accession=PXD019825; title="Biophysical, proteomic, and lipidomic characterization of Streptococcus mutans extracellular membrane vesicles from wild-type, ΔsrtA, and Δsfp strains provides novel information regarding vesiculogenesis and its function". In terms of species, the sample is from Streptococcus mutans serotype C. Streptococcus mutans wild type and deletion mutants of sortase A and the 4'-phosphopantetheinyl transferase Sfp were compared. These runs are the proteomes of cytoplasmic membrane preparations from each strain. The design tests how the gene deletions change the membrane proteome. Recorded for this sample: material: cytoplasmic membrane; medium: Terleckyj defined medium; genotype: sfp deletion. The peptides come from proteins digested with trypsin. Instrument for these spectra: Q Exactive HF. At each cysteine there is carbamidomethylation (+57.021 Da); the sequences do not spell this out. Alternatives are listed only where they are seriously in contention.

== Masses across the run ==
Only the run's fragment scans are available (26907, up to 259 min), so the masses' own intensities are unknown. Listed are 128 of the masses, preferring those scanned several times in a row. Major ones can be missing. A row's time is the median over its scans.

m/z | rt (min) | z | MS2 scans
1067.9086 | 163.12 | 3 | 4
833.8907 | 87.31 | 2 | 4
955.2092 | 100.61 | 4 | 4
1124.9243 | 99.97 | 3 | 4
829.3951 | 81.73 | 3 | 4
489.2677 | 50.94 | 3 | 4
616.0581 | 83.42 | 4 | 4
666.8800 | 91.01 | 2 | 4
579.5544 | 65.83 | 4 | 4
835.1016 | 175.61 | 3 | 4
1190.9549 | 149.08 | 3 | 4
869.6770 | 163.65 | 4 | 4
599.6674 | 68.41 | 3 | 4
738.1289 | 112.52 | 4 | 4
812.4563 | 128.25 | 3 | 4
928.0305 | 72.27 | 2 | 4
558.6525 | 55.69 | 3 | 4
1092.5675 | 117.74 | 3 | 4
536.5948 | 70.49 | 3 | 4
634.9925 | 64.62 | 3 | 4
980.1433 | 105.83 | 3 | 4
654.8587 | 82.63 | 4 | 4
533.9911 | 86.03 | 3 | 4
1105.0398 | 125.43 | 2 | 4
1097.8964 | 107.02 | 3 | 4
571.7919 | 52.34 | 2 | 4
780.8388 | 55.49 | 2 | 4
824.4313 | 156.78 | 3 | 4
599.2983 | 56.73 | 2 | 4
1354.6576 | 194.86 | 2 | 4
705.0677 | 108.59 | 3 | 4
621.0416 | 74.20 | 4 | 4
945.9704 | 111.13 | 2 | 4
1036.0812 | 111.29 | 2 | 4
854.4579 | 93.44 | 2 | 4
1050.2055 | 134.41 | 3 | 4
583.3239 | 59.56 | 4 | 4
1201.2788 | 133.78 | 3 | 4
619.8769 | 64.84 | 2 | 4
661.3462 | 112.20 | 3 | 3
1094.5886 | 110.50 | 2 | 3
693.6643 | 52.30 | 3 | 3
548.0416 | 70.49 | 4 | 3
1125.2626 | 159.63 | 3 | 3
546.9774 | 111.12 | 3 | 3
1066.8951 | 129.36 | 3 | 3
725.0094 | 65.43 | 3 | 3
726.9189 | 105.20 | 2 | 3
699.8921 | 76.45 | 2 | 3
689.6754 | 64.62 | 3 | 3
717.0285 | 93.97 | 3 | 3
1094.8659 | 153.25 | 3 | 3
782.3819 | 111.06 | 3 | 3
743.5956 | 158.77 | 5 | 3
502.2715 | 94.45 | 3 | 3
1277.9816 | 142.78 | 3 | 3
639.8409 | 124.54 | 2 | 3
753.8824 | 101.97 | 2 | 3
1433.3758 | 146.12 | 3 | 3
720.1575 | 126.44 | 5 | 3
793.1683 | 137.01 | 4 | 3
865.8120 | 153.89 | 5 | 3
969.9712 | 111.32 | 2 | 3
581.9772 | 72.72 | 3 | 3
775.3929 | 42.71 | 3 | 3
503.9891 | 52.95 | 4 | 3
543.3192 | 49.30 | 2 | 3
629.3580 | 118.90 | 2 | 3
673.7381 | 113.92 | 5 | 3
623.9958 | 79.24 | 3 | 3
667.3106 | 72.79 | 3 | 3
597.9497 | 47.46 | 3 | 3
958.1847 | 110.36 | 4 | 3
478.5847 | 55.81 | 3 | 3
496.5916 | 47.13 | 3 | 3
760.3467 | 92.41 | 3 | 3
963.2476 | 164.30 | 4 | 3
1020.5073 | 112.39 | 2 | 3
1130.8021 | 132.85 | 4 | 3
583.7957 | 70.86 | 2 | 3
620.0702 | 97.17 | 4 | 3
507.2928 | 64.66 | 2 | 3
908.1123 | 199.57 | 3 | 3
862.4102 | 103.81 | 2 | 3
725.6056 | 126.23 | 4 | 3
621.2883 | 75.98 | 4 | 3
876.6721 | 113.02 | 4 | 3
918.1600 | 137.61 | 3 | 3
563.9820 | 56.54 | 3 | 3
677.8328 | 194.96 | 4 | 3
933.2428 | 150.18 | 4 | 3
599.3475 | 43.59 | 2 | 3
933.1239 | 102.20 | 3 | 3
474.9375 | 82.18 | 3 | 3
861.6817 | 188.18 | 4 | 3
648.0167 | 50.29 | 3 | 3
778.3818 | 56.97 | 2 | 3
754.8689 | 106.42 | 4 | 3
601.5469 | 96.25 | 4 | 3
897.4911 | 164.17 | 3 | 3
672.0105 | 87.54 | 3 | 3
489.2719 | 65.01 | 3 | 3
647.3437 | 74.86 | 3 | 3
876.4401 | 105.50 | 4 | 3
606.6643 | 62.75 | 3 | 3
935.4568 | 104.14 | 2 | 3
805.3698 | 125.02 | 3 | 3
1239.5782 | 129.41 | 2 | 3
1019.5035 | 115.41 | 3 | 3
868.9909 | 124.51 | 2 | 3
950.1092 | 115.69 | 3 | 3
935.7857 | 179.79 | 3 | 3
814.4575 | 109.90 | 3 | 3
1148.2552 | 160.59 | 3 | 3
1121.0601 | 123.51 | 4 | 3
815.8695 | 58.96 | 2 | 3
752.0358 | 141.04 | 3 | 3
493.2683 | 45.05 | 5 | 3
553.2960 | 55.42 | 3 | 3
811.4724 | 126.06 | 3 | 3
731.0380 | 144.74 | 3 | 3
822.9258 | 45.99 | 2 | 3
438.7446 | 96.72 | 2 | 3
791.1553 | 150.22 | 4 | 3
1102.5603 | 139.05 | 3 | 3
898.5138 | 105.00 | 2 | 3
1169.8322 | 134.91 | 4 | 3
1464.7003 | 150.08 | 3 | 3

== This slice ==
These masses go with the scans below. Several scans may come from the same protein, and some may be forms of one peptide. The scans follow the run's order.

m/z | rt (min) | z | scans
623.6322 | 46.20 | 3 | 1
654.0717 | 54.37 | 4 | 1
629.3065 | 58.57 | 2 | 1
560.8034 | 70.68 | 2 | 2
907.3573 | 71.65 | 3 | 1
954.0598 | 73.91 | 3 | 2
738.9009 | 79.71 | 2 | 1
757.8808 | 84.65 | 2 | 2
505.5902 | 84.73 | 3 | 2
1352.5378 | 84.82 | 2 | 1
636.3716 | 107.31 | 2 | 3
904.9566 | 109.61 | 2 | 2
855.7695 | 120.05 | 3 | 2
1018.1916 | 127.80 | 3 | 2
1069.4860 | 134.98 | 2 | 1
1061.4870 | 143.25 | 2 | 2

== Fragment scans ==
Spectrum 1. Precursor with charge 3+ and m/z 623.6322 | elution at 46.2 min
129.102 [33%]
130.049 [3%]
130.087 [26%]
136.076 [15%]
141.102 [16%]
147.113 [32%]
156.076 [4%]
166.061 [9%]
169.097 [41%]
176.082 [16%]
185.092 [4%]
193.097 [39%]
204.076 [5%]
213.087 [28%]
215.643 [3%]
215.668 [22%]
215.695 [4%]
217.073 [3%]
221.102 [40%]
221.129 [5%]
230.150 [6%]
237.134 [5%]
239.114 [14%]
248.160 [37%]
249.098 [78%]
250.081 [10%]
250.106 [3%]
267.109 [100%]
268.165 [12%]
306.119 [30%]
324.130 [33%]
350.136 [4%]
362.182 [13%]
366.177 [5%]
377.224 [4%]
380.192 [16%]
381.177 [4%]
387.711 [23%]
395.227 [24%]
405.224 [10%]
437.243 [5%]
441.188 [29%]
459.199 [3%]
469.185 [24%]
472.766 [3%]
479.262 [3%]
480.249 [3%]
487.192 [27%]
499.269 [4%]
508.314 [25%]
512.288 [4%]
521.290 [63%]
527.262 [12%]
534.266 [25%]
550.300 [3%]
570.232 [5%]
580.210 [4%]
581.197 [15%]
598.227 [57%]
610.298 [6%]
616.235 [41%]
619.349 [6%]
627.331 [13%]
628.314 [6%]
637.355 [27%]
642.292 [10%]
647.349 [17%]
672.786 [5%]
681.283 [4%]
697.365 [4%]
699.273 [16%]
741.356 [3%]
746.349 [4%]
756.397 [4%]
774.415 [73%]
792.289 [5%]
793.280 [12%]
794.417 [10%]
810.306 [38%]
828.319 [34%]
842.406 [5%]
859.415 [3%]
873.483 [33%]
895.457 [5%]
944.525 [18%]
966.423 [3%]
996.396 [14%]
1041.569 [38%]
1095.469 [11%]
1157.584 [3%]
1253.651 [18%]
Proposed sequence: EHGYEPDPAVHEIFTK, probability 99%
Labelled peaks: y1-H2O at 129.102; y1-NH3 at 130.087; imm Y at 136.076; internal PA-CO at 141.102; y1 at 147.113; internal PA at 169.097; internal PD-CO at 185.092; internal PD at 213.087; y2-H2O at 230.150; internal VH at 237.134; a2 at 239.114; y2 at 248.160; b2-H2O at 249.098; b2 at 267.109; internal PAV at 268.165; b3-H2O at 306.119; b3 at 324.130; internal GYE at 350.136; internal HEI-H2O at 362.182; internal VHE at 366.177; internal HEI at 380.192; internal PDPA at 381.177; y6^2+ at 387.711; y3 at 395.227; internal PAVH at 405.224; y7^2+ at 437.243; a4 at 459.199; b4-H2O at 469.185; y8^2+ at 472.766; internal VHEI at 479.262; b4 at 487.192; y4 at 508.314; y9-H2O^2+ at 512.288; y9^2+ at 521.290; internal HEIF at 527.262; internal PAVHE at 534.266; b5-H2O at 598.227; b5 at 616.235; y5-H2O at 619.349; y11^2+ at 627.331; y5 at 637.355; internal PAVHEI at 647.349; b12^2+ at 681.283; y6-H2O at 756.397; y6 at 774.415; b7-H2O at 810.306; b7 at 828.319; y7 at 873.483; y8 at 944.525; b9 at 996.396; y9 at 1041.569; b10 at 1095.469; y11 at 1253.651

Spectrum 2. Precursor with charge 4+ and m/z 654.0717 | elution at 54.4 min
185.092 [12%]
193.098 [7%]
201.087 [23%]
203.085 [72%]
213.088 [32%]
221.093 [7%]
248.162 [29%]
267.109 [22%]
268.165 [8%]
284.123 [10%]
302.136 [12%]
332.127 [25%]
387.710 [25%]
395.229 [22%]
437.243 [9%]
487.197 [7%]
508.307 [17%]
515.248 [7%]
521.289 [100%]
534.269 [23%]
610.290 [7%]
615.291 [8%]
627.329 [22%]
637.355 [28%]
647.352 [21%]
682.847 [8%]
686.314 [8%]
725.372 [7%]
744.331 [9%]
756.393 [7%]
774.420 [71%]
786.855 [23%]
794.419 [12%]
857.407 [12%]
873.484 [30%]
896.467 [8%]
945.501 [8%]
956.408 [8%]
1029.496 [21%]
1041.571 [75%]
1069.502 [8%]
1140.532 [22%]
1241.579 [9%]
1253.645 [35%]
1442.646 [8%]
Compared with scan 1, this peptide measures about 744.38 Da heavier. Recurring here: scan 1's y6, y6^2+, y7, y7^2+, y9, y9^2+, y11 and y11^2+.
Proposed sequence: MAETALKEHGYEPDPAVHEIFTK, probability 90%
Labelled peaks: internal PD-CO at 185.092; internal GY-CO at 193.098; internal AE at 201.087; b2 at 203.085; internal PD at 213.088; internal GY at 221.093; y2 at 248.162; internal EH at 267.109; internal PAV at 268.165; internal DPA at 284.123; internal AET at 302.136; b3 at 332.127; y6^2+ at 387.710; y3 at 395.229; y7^2+ at 437.243; y9^2+ at 521.289; internal PAVHE at 534.269; y11^2+ at 627.329; y5 at 637.355; internal PAVHEI at 647.352; y12-H2O^2+ at 682.847; y6 at 774.420; b14^2+ at 786.855; b8-NH3 at 857.407; y7 at 873.484; y9 at 1041.571; y11 at 1253.645

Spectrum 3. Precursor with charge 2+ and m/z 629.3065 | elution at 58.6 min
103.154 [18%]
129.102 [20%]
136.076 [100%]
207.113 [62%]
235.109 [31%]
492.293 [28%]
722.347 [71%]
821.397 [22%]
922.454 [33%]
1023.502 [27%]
Proposed sequence: YATTVN[Deamidated]DGIFR, probability 85%
Labelled peaks: imm Y at 136.076; a2 at 207.113; b2 at 235.109; y4 at 492.293; y6 at 722.347; y8 at 922.454; y9 at 1023.502

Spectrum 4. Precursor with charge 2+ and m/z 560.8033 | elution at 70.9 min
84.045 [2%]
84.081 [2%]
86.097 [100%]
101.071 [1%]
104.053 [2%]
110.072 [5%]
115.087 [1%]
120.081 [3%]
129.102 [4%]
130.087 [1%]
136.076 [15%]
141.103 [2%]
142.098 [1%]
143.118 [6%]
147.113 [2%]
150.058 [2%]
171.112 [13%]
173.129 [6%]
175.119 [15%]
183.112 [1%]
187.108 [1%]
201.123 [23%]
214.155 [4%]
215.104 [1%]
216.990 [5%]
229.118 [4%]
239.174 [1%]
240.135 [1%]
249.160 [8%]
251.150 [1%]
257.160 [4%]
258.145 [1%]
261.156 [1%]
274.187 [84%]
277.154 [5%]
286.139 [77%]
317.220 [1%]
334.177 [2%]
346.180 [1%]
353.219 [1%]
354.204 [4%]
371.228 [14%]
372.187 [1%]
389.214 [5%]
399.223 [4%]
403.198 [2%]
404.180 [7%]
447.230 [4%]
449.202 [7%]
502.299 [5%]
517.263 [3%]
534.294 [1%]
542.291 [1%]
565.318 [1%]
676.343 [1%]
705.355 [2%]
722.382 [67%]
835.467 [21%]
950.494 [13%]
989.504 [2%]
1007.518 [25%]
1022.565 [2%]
Proposed sequence: LGDLYGLDVR, probability 99%
Labelled peaks: imm L/I at 86.097; imm Y at 136.076; a2 at 143.118; b2 at 171.112; y1 at 175.119; internal DV-CO at 187.108; internal DL-CO at 201.123; internal DV at 215.104; internal DL at 229.118; internal LY-CO at 249.160; y2-NH3 at 257.160; a3 at 258.145; y2 at 274.187; internal LY at 277.154; b3 at 286.139; internal LYG at 334.177; a4 at 371.228; y3-NH3 at 372.187; y3 at 389.214; b4 at 399.223; internal GDLY at 449.202; y4 at 502.299; y5-NH3 at 542.291; y6-NH3 at 705.355; y6 at 722.382; y7 at 835.467; y8 at 950.494; y9-H2O at 989.504; y9 at 1007.518

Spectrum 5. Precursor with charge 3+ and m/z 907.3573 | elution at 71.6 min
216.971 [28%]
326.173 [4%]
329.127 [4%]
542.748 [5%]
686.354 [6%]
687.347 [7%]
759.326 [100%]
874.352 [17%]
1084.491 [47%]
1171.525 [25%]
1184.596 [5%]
Proposed sequence: EGYGEM[Oxidation]SCISCCVSPLDPENEDR, probability 60%
Labelled peaks: internal PLD at 326.173; y9^2+ at 542.748; y6 at 759.326; y7 at 874.352; y9 at 1084.491; y10 at 1171.525

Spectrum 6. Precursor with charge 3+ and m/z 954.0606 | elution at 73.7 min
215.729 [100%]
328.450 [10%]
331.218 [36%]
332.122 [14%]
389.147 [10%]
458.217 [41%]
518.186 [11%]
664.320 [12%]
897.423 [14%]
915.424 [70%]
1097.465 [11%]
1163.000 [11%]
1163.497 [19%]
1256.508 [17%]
Proposed sequence: EGYGEMSCISCCVSPLDPENEDRR, probability 60%
Labelled peaks: y2 at 331.218; b3-H2O at 332.122; b4-H2O at 389.147; y7^2+ at 458.217; b5-H2O at 518.186; y11^2+ at 664.320; y7-H2O at 897.423; y7 at 915.424; y18^2+ at 1097.465; y19^2+ at 1163.000; y19^2+ 13C at 1163.497

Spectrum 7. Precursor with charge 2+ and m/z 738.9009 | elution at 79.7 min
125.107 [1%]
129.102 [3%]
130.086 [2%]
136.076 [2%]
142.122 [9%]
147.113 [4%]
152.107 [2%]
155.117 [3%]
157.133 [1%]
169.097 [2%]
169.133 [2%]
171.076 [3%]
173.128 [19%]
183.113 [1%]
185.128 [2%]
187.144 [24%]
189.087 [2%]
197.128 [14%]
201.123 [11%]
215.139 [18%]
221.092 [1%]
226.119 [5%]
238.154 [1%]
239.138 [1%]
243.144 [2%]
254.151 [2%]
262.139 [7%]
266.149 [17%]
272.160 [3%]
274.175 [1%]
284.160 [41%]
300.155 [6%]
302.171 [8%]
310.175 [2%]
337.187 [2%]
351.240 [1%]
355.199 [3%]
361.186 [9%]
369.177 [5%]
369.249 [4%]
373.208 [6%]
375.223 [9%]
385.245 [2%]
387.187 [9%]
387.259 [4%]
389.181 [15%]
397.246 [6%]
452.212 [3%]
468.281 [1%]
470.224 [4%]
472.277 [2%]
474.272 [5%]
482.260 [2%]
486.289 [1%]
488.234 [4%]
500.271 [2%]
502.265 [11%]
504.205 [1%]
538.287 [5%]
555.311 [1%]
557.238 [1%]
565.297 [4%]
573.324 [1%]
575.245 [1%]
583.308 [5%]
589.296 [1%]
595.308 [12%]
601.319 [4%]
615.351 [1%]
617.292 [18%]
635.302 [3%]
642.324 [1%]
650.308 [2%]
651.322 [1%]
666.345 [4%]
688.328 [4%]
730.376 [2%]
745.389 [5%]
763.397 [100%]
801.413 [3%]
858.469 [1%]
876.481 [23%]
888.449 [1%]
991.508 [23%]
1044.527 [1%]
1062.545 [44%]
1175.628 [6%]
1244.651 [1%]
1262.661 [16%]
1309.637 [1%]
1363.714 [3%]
Proposed sequence: ITSIADIPAGYIDK, probability 99%
Labelled peaks: y1-H2O at 129.102; y1-NH3 at 130.086; imm Y at 136.076; y1 at 147.113; internal IA-CO at 157.133; internal PA at 169.097; internal TS-H2O at 171.076; internal SI-CO at 173.128; internal SI-H2O at 183.113; internal IA at 185.128; a2 at 187.144; internal TS at 189.087; b2-H2O at 197.128; internal SI at 201.123; b2 at 215.139; internal GY at 221.092; internal PAG at 226.119; internal SIA-H2O at 254.151; y2 at 262.139; internal SIA at 272.160; a3 at 274.175; b3-H2O at 284.160; internal IAD at 300.155; b3 at 302.171; internal TSIA at 373.208; y3 at 375.223; internal SIAD at 387.187; internal PAGY at 389.181; b4-H2O at 397.246; b5-H2O at 468.281; b5 at 486.289; internal PAGYI at 502.265; y4 at 538.287; a6 at 573.324; b6-H2O at 583.308; y5 at 595.308; b6 at 601.319; internal PAGYID at 617.292; y6 at 666.345; y7-H2O at 745.389; y7 at 763.397; y8-H2O at 858.469; y8 at 876.481; y9 at 991.508; y10-H2O at 1044.527; y10 at 1062.545; y11 at 1175.628; y12-H2O at 1244.651; y12 at 1262.661; y13 at 1363.714

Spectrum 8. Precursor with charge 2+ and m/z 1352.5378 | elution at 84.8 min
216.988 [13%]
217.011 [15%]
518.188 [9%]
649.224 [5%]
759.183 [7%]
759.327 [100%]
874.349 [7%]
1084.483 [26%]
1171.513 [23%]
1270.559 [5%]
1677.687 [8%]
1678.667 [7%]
Proposed sequence: EGYGEMSCISCCVSPLDPENEDR, probability 60%
Labelled peaks: b5-H2O at 518.188; b6-H2O at 649.224; y6 at 759.327; y7 at 874.349; y9 at 1084.483; y10 at 1171.513; y14 at 1677.687

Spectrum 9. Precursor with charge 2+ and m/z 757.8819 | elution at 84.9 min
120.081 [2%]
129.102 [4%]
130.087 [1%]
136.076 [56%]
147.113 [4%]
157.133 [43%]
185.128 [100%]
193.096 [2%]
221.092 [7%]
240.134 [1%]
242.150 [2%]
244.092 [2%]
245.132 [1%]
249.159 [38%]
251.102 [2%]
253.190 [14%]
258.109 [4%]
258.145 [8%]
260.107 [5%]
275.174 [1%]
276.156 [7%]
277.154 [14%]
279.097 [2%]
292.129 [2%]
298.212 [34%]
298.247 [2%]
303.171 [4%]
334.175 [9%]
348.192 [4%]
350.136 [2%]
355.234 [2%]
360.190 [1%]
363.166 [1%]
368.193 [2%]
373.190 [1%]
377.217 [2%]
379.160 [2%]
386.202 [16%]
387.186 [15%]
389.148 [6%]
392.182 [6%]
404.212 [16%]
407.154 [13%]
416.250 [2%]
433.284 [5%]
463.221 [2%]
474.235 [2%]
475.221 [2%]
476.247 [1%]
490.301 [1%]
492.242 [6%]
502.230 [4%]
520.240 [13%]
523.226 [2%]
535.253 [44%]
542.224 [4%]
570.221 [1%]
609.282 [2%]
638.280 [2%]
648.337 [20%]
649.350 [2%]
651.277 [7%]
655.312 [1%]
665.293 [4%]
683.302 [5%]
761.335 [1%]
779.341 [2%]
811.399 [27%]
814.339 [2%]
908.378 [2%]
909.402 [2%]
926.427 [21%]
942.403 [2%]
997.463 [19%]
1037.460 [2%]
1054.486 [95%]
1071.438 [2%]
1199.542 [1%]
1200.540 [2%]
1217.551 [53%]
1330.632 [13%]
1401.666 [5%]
Proposed sequence: LALYGADYLMQEK, probability 99%
Labelled peaks: y1-H2O at 129.102; y1-NH3 at 130.087; imm Y at 136.076; y1 at 147.113; a2 at 157.133; b2 at 185.128; internal YG-CO at 193.096; internal YG at 221.092; internal GAD at 244.092; internal LM at 245.132; internal LY-CO at 249.159; internal DY-CO at 251.102; internal QE at 258.109; y2-H2O at 258.145; internal MQ at 260.107; y2 at 276.156; internal LY at 277.154; internal DY at 279.097; internal YGA at 292.129; b3 at 298.212; internal LYG at 334.175; internal ALY at 348.192; internal ADY at 350.136; internal LMQ at 373.190; y3-H2O at 386.202; y3-NH3 at 387.186; internal MQE at 389.148; internal DYL at 392.182; y3 at 404.212; internal YGAD at 407.154; internal ADYL at 463.221; internal LMQE at 502.230; y4 at 535.253; y10^2+ at 609.282; y5 at 648.337; y6 at 811.399; y7-NH3 at 909.402; y7 at 926.427; y8 at 997.463; y9-NH3 at 1037.460; y9 at 1054.486; y10-H2O at 1199.542; y10-H2O 13C at 1200.540; y10 at 1217.551; y11 at 1330.632; y12 at 1401.666

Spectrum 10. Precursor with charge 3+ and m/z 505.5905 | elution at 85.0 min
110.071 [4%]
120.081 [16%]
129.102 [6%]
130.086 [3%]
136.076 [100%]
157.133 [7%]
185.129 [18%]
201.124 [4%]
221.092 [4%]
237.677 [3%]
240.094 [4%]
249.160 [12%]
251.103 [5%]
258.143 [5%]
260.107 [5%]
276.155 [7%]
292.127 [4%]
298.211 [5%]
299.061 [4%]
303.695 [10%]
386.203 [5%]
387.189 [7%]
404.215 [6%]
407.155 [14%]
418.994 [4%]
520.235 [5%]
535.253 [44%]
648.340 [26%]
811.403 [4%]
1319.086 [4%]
The same neutral mass as scan 9, at another charge and at about the same time. The peaks in common include scan 9's b2, b3, y2, y3, y4, y5 and y6.
Proposed sequence: LALYGADYLMQEK, probability 99%
Labelled peaks: y1-H2O at 129.102; y1-NH3 at 130.086; imm Y at 136.076; a2 at 157.133; b2 at 185.129; internal YG at 221.092; y2-H2O at 258.143; internal MQ at 260.107; y2 at 276.155; internal YGA at 292.127; b3 at 298.211; y3-H2O at 386.203; y3-NH3 at 387.189; y3 at 404.215; internal YGAD at 407.155; y4 at 535.253; y5 at 648.340; y6 at 811.403

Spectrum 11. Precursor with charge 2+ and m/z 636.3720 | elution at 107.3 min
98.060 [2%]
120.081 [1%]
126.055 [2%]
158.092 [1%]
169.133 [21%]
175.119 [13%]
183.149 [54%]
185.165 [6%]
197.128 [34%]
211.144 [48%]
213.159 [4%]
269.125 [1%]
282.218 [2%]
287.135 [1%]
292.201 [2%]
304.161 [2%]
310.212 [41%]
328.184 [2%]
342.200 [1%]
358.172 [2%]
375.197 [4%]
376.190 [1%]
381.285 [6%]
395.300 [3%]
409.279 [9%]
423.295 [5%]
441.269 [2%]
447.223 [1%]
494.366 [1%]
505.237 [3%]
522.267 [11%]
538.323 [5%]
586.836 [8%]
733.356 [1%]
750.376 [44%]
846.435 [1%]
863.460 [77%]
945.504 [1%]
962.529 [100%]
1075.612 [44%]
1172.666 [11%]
Proposed sequence: VPIVLDIFAER, probability 99%
Labelled peaks: imm F at 120.081; y1-NH3 at 158.092; a2 at 169.133; y1 at 175.119; internal PI-CO at 183.149; internal IV-CO at 185.165; b2 at 197.128; internal PI at 211.144; internal IV at 213.159; a3 at 282.218; y2-NH3 at 287.135; b3-H2O at 292.201; y2 at 304.161; b3 at 310.212; internal VLD at 328.184; internal LDI at 342.200; y3-NH3 at 358.172; y3 at 375.197; a4 at 381.285; b4 at 409.279; internal PIVL at 423.295; internal IVLD at 441.269; internal DIFA at 447.223; y4-NH3 at 505.237; y4 at 522.267; internal PIVLD at 538.323; y10^2+ at 586.836; y6-NH3 at 733.356; y6 at 750.376; y7-NH3 at 846.435; y7 at 863.460; y8-NH3 at 945.504; y8 at 962.529; y9 at 1075.612; y10 at 1172.666

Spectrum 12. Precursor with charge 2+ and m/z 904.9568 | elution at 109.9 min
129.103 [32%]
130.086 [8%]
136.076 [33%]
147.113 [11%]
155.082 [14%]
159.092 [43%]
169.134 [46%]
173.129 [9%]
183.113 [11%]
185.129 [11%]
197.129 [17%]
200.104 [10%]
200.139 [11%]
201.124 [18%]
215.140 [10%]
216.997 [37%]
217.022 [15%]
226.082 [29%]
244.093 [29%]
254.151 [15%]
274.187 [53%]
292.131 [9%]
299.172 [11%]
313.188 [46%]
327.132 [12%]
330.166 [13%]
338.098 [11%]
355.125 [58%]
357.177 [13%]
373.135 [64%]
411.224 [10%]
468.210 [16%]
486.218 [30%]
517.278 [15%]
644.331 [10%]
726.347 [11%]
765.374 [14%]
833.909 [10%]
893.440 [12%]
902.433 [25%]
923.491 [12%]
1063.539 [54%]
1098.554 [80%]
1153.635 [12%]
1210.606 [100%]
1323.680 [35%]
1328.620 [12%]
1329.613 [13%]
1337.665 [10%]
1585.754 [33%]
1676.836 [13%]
Proposed sequence: ENELIFGIQNDELFK, probability 99%
Labelled peaks: y1-H2O at 129.103; y1-NH3 at 130.086; y1 at 147.113; b2-H2O at 226.082; b2 at 244.093; internal GIQ at 299.172; b3-H2O at 355.125; internal NEL at 357.177; b3 at 373.135; b4-H2O at 468.210; b4 at 486.218; y6 at 765.374; y7 at 893.440; y9 at 1063.539; y10 at 1210.606; y11 at 1323.680

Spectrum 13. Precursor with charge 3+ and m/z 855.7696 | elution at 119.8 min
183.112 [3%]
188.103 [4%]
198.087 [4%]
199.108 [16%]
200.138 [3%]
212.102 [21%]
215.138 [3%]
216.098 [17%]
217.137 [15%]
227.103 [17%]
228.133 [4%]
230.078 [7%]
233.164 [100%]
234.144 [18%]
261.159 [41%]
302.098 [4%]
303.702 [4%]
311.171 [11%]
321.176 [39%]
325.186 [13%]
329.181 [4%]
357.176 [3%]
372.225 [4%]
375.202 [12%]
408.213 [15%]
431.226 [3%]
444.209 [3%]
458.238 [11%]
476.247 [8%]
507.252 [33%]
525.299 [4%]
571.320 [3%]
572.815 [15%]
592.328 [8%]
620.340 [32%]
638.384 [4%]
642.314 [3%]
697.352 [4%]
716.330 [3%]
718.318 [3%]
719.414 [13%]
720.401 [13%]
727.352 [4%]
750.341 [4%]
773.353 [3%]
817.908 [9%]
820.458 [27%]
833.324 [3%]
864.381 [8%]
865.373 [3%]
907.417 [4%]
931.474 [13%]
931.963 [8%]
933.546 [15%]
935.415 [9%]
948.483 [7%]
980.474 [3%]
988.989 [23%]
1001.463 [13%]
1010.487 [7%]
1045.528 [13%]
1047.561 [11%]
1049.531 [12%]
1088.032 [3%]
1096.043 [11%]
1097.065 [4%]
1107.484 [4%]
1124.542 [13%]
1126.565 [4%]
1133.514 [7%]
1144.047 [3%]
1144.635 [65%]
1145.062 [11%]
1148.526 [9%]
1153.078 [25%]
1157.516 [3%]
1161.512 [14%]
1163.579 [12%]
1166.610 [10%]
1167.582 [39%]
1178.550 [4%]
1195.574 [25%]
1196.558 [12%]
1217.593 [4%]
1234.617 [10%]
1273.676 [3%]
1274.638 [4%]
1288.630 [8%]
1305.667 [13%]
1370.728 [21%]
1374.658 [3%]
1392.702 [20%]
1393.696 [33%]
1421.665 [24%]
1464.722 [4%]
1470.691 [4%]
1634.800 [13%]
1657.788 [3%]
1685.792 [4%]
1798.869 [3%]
Proposed sequence: no confident match

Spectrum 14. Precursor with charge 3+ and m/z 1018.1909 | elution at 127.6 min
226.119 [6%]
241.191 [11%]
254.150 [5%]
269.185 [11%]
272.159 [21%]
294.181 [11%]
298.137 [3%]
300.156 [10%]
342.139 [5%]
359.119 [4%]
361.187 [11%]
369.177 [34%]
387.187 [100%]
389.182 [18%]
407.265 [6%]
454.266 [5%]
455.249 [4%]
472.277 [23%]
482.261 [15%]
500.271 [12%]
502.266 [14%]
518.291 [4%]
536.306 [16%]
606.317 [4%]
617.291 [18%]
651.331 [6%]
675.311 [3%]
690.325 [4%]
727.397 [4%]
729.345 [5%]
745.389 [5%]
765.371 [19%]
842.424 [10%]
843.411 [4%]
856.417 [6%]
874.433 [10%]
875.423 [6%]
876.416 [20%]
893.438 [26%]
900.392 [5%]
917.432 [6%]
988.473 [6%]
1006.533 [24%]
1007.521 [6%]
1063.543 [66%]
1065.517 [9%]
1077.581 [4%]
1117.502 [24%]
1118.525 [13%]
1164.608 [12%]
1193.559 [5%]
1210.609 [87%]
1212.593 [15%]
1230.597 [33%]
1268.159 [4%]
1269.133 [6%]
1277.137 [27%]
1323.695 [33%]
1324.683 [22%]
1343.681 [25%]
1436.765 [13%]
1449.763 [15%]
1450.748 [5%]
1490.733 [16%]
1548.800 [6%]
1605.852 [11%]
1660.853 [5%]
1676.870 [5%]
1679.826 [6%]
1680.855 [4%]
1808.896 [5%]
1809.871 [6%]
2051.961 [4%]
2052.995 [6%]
Against scan 12, this peptide measures about 1243.65 Da heavier. Recurring here: that scan's y6, y7, y9, y10 and y11.
Proposed sequence: SIADIPAGYIDKENELIFGIQNDELFK, probability 99%
Labelled peaks: internal PAG at 226.119; b3-H2O at 254.150; b3 at 272.159; y2 at 294.181; internal IAD at 300.156; internal NDE at 359.119; b4-H2O at 369.177; b4 at 387.187; internal PAGY at 389.182; y3 at 407.265; a5 at 472.277; b5-H2O at 482.261; b5 at 500.271; internal PAGYI at 502.266; y4-H2O at 518.291; y4 at 536.306; internal PAGYID at 617.291; y5 at 651.331; y6 at 765.371; b16-H2O^2+ at 856.417; y7-H2O at 875.423; y7-NH3 at 876.416; y7 at 893.438; y8 at 1006.533; y9 at 1063.543; y19^2+ at 1164.608; y10 at 1210.609; y22-H2O^2+ at 1268.159; y22^2+ at 1277.137; y11 at 1323.695; y23-H2O^2+ at 1324.683; y12 at 1436.765; y13-NH3 at 1548.800; y15 at 1808.896

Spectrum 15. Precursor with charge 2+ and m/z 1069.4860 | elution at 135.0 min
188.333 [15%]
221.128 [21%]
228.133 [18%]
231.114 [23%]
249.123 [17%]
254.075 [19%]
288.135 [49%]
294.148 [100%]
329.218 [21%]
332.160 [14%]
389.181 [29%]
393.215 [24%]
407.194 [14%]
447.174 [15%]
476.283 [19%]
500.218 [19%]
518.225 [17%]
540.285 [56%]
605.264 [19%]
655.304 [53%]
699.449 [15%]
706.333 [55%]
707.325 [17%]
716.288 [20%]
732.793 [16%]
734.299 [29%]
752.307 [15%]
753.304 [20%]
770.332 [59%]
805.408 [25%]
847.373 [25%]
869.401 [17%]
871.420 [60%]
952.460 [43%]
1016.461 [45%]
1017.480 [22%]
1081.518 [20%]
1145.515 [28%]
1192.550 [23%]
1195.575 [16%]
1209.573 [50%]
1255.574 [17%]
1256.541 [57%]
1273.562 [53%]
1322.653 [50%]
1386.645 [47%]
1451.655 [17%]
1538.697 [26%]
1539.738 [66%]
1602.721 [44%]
Proposed sequence: GTFTESEIQEFVDDFVM[Oxidation]K, probability 99%
Labelled peaks: internal TF-CO at 221.128; internal TF at 249.123; b3-H2O at 288.135; y2 at 294.148; y3-CH4SO at 329.218; b4-H2O at 389.181; y3 at 393.215; b4 at 407.194; y4-CH4SO at 476.283; b5-H2O at 518.225; y4 at 540.285; b6-H2O at 605.264; y5 at 655.304; y6-CH4SO at 706.333; b7-H2O at 734.299; b7 at 752.307; y6-NH3 at 753.304; y6 at 770.332; y7-CH4SO at 805.408; b8-H2O at 847.373; y7 at 869.401; y8 at 1016.461; y9-CH4SO at 1081.518; y9 at 1145.515; y10-CH4SO at 1209.573; y10-H2O at 1255.574; y10-NH3 at 1256.541; y10 at 1273.562; y11-CH4SO at 1322.653; y11 at 1386.645; y13 at 1602.721

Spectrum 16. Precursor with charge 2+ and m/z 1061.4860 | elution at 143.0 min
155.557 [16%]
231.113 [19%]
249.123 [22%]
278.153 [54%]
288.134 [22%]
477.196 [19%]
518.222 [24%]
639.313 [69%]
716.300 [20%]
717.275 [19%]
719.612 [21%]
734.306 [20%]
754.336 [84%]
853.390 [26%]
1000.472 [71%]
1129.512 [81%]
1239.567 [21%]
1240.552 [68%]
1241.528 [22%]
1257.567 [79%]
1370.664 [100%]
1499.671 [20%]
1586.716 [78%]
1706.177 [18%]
Compared with scan 15, this peptide measures about 16.00 Da lighter. Moved by the same mass: scan 15's y2 to 278.153, y5 to 639.313, y6 to 754.336, y7 to 853.390, y8 to 1000.472.
Proposed sequence: GTFTESEIQEFVDDFVMK, probability 90%
Labelled peaks: internal VM at 231.113; internal TF at 249.123; y2 at 278.153; b3-H2O at 288.134; internal FVDD at 477.196; b5-H2O at 518.222; y5 at 639.313; y6 at 754.336; y7 at 853.390; y8 at 1000.472; y9 at 1129.512; y10-H2O at 1239.567; y10-NH3 at 1240.552; y10 at 1257.567; y11 at 1370.664; y12 at 1499.671; y13 at 1586.716

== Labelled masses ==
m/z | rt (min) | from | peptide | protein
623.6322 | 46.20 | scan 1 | EHGYEPDPAVHEIFTK | pfl
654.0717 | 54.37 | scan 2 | MAETALKEHGYEPDPAVHEIFTK | pfl
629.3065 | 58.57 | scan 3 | YATTVN[Deamidated]DGIFR | pfl
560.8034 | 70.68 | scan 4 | LGDLYGLDVR | pfl
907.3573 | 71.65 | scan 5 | EGYGEM[Oxidation]SCISCCVSPLDPENEDR (uncertain) | pfl, if the peptide is right
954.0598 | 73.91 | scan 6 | EGYGEMSCISCCVSPLDPENEDRR (uncertain) | pfl, if the peptide is right
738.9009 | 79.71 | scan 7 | ITSIADIPAGYIDK | pfl
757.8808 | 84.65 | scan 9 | LALYGADYLMQEK | pfl
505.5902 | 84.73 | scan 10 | LALYGADYLMQEK | pfl
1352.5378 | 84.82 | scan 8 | EGYGEMSCISCCVSPLDPENEDR (uncertain) | pfl, if the peptide is right
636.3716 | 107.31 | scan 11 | VPIVLDIFAER | pfl
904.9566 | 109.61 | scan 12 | ENELIFGIQNDELFK | pfl
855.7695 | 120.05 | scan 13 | unassigned | -
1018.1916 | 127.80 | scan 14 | SIADIPAGYIDKENELIFGIQNDELFK | pfl
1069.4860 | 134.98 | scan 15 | GTFTESEIQEFVDDFVM[Oxidation]K | pfl
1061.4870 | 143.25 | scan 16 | GTFTESEIQEFVDDFVMK | pfl

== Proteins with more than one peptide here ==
- Scans 1, 2, 3, 4, 7, 9, 10, 11, 12, 14, 15 and 16: 10 peptides of Formate acetyltransferase (pfl, Q59934). These scans cover residues 79-107, 118-151, 185-197, 231-240, 274-284 and 289-306 of its 775 residues. Scans 5, 6 and 8 may belong here too.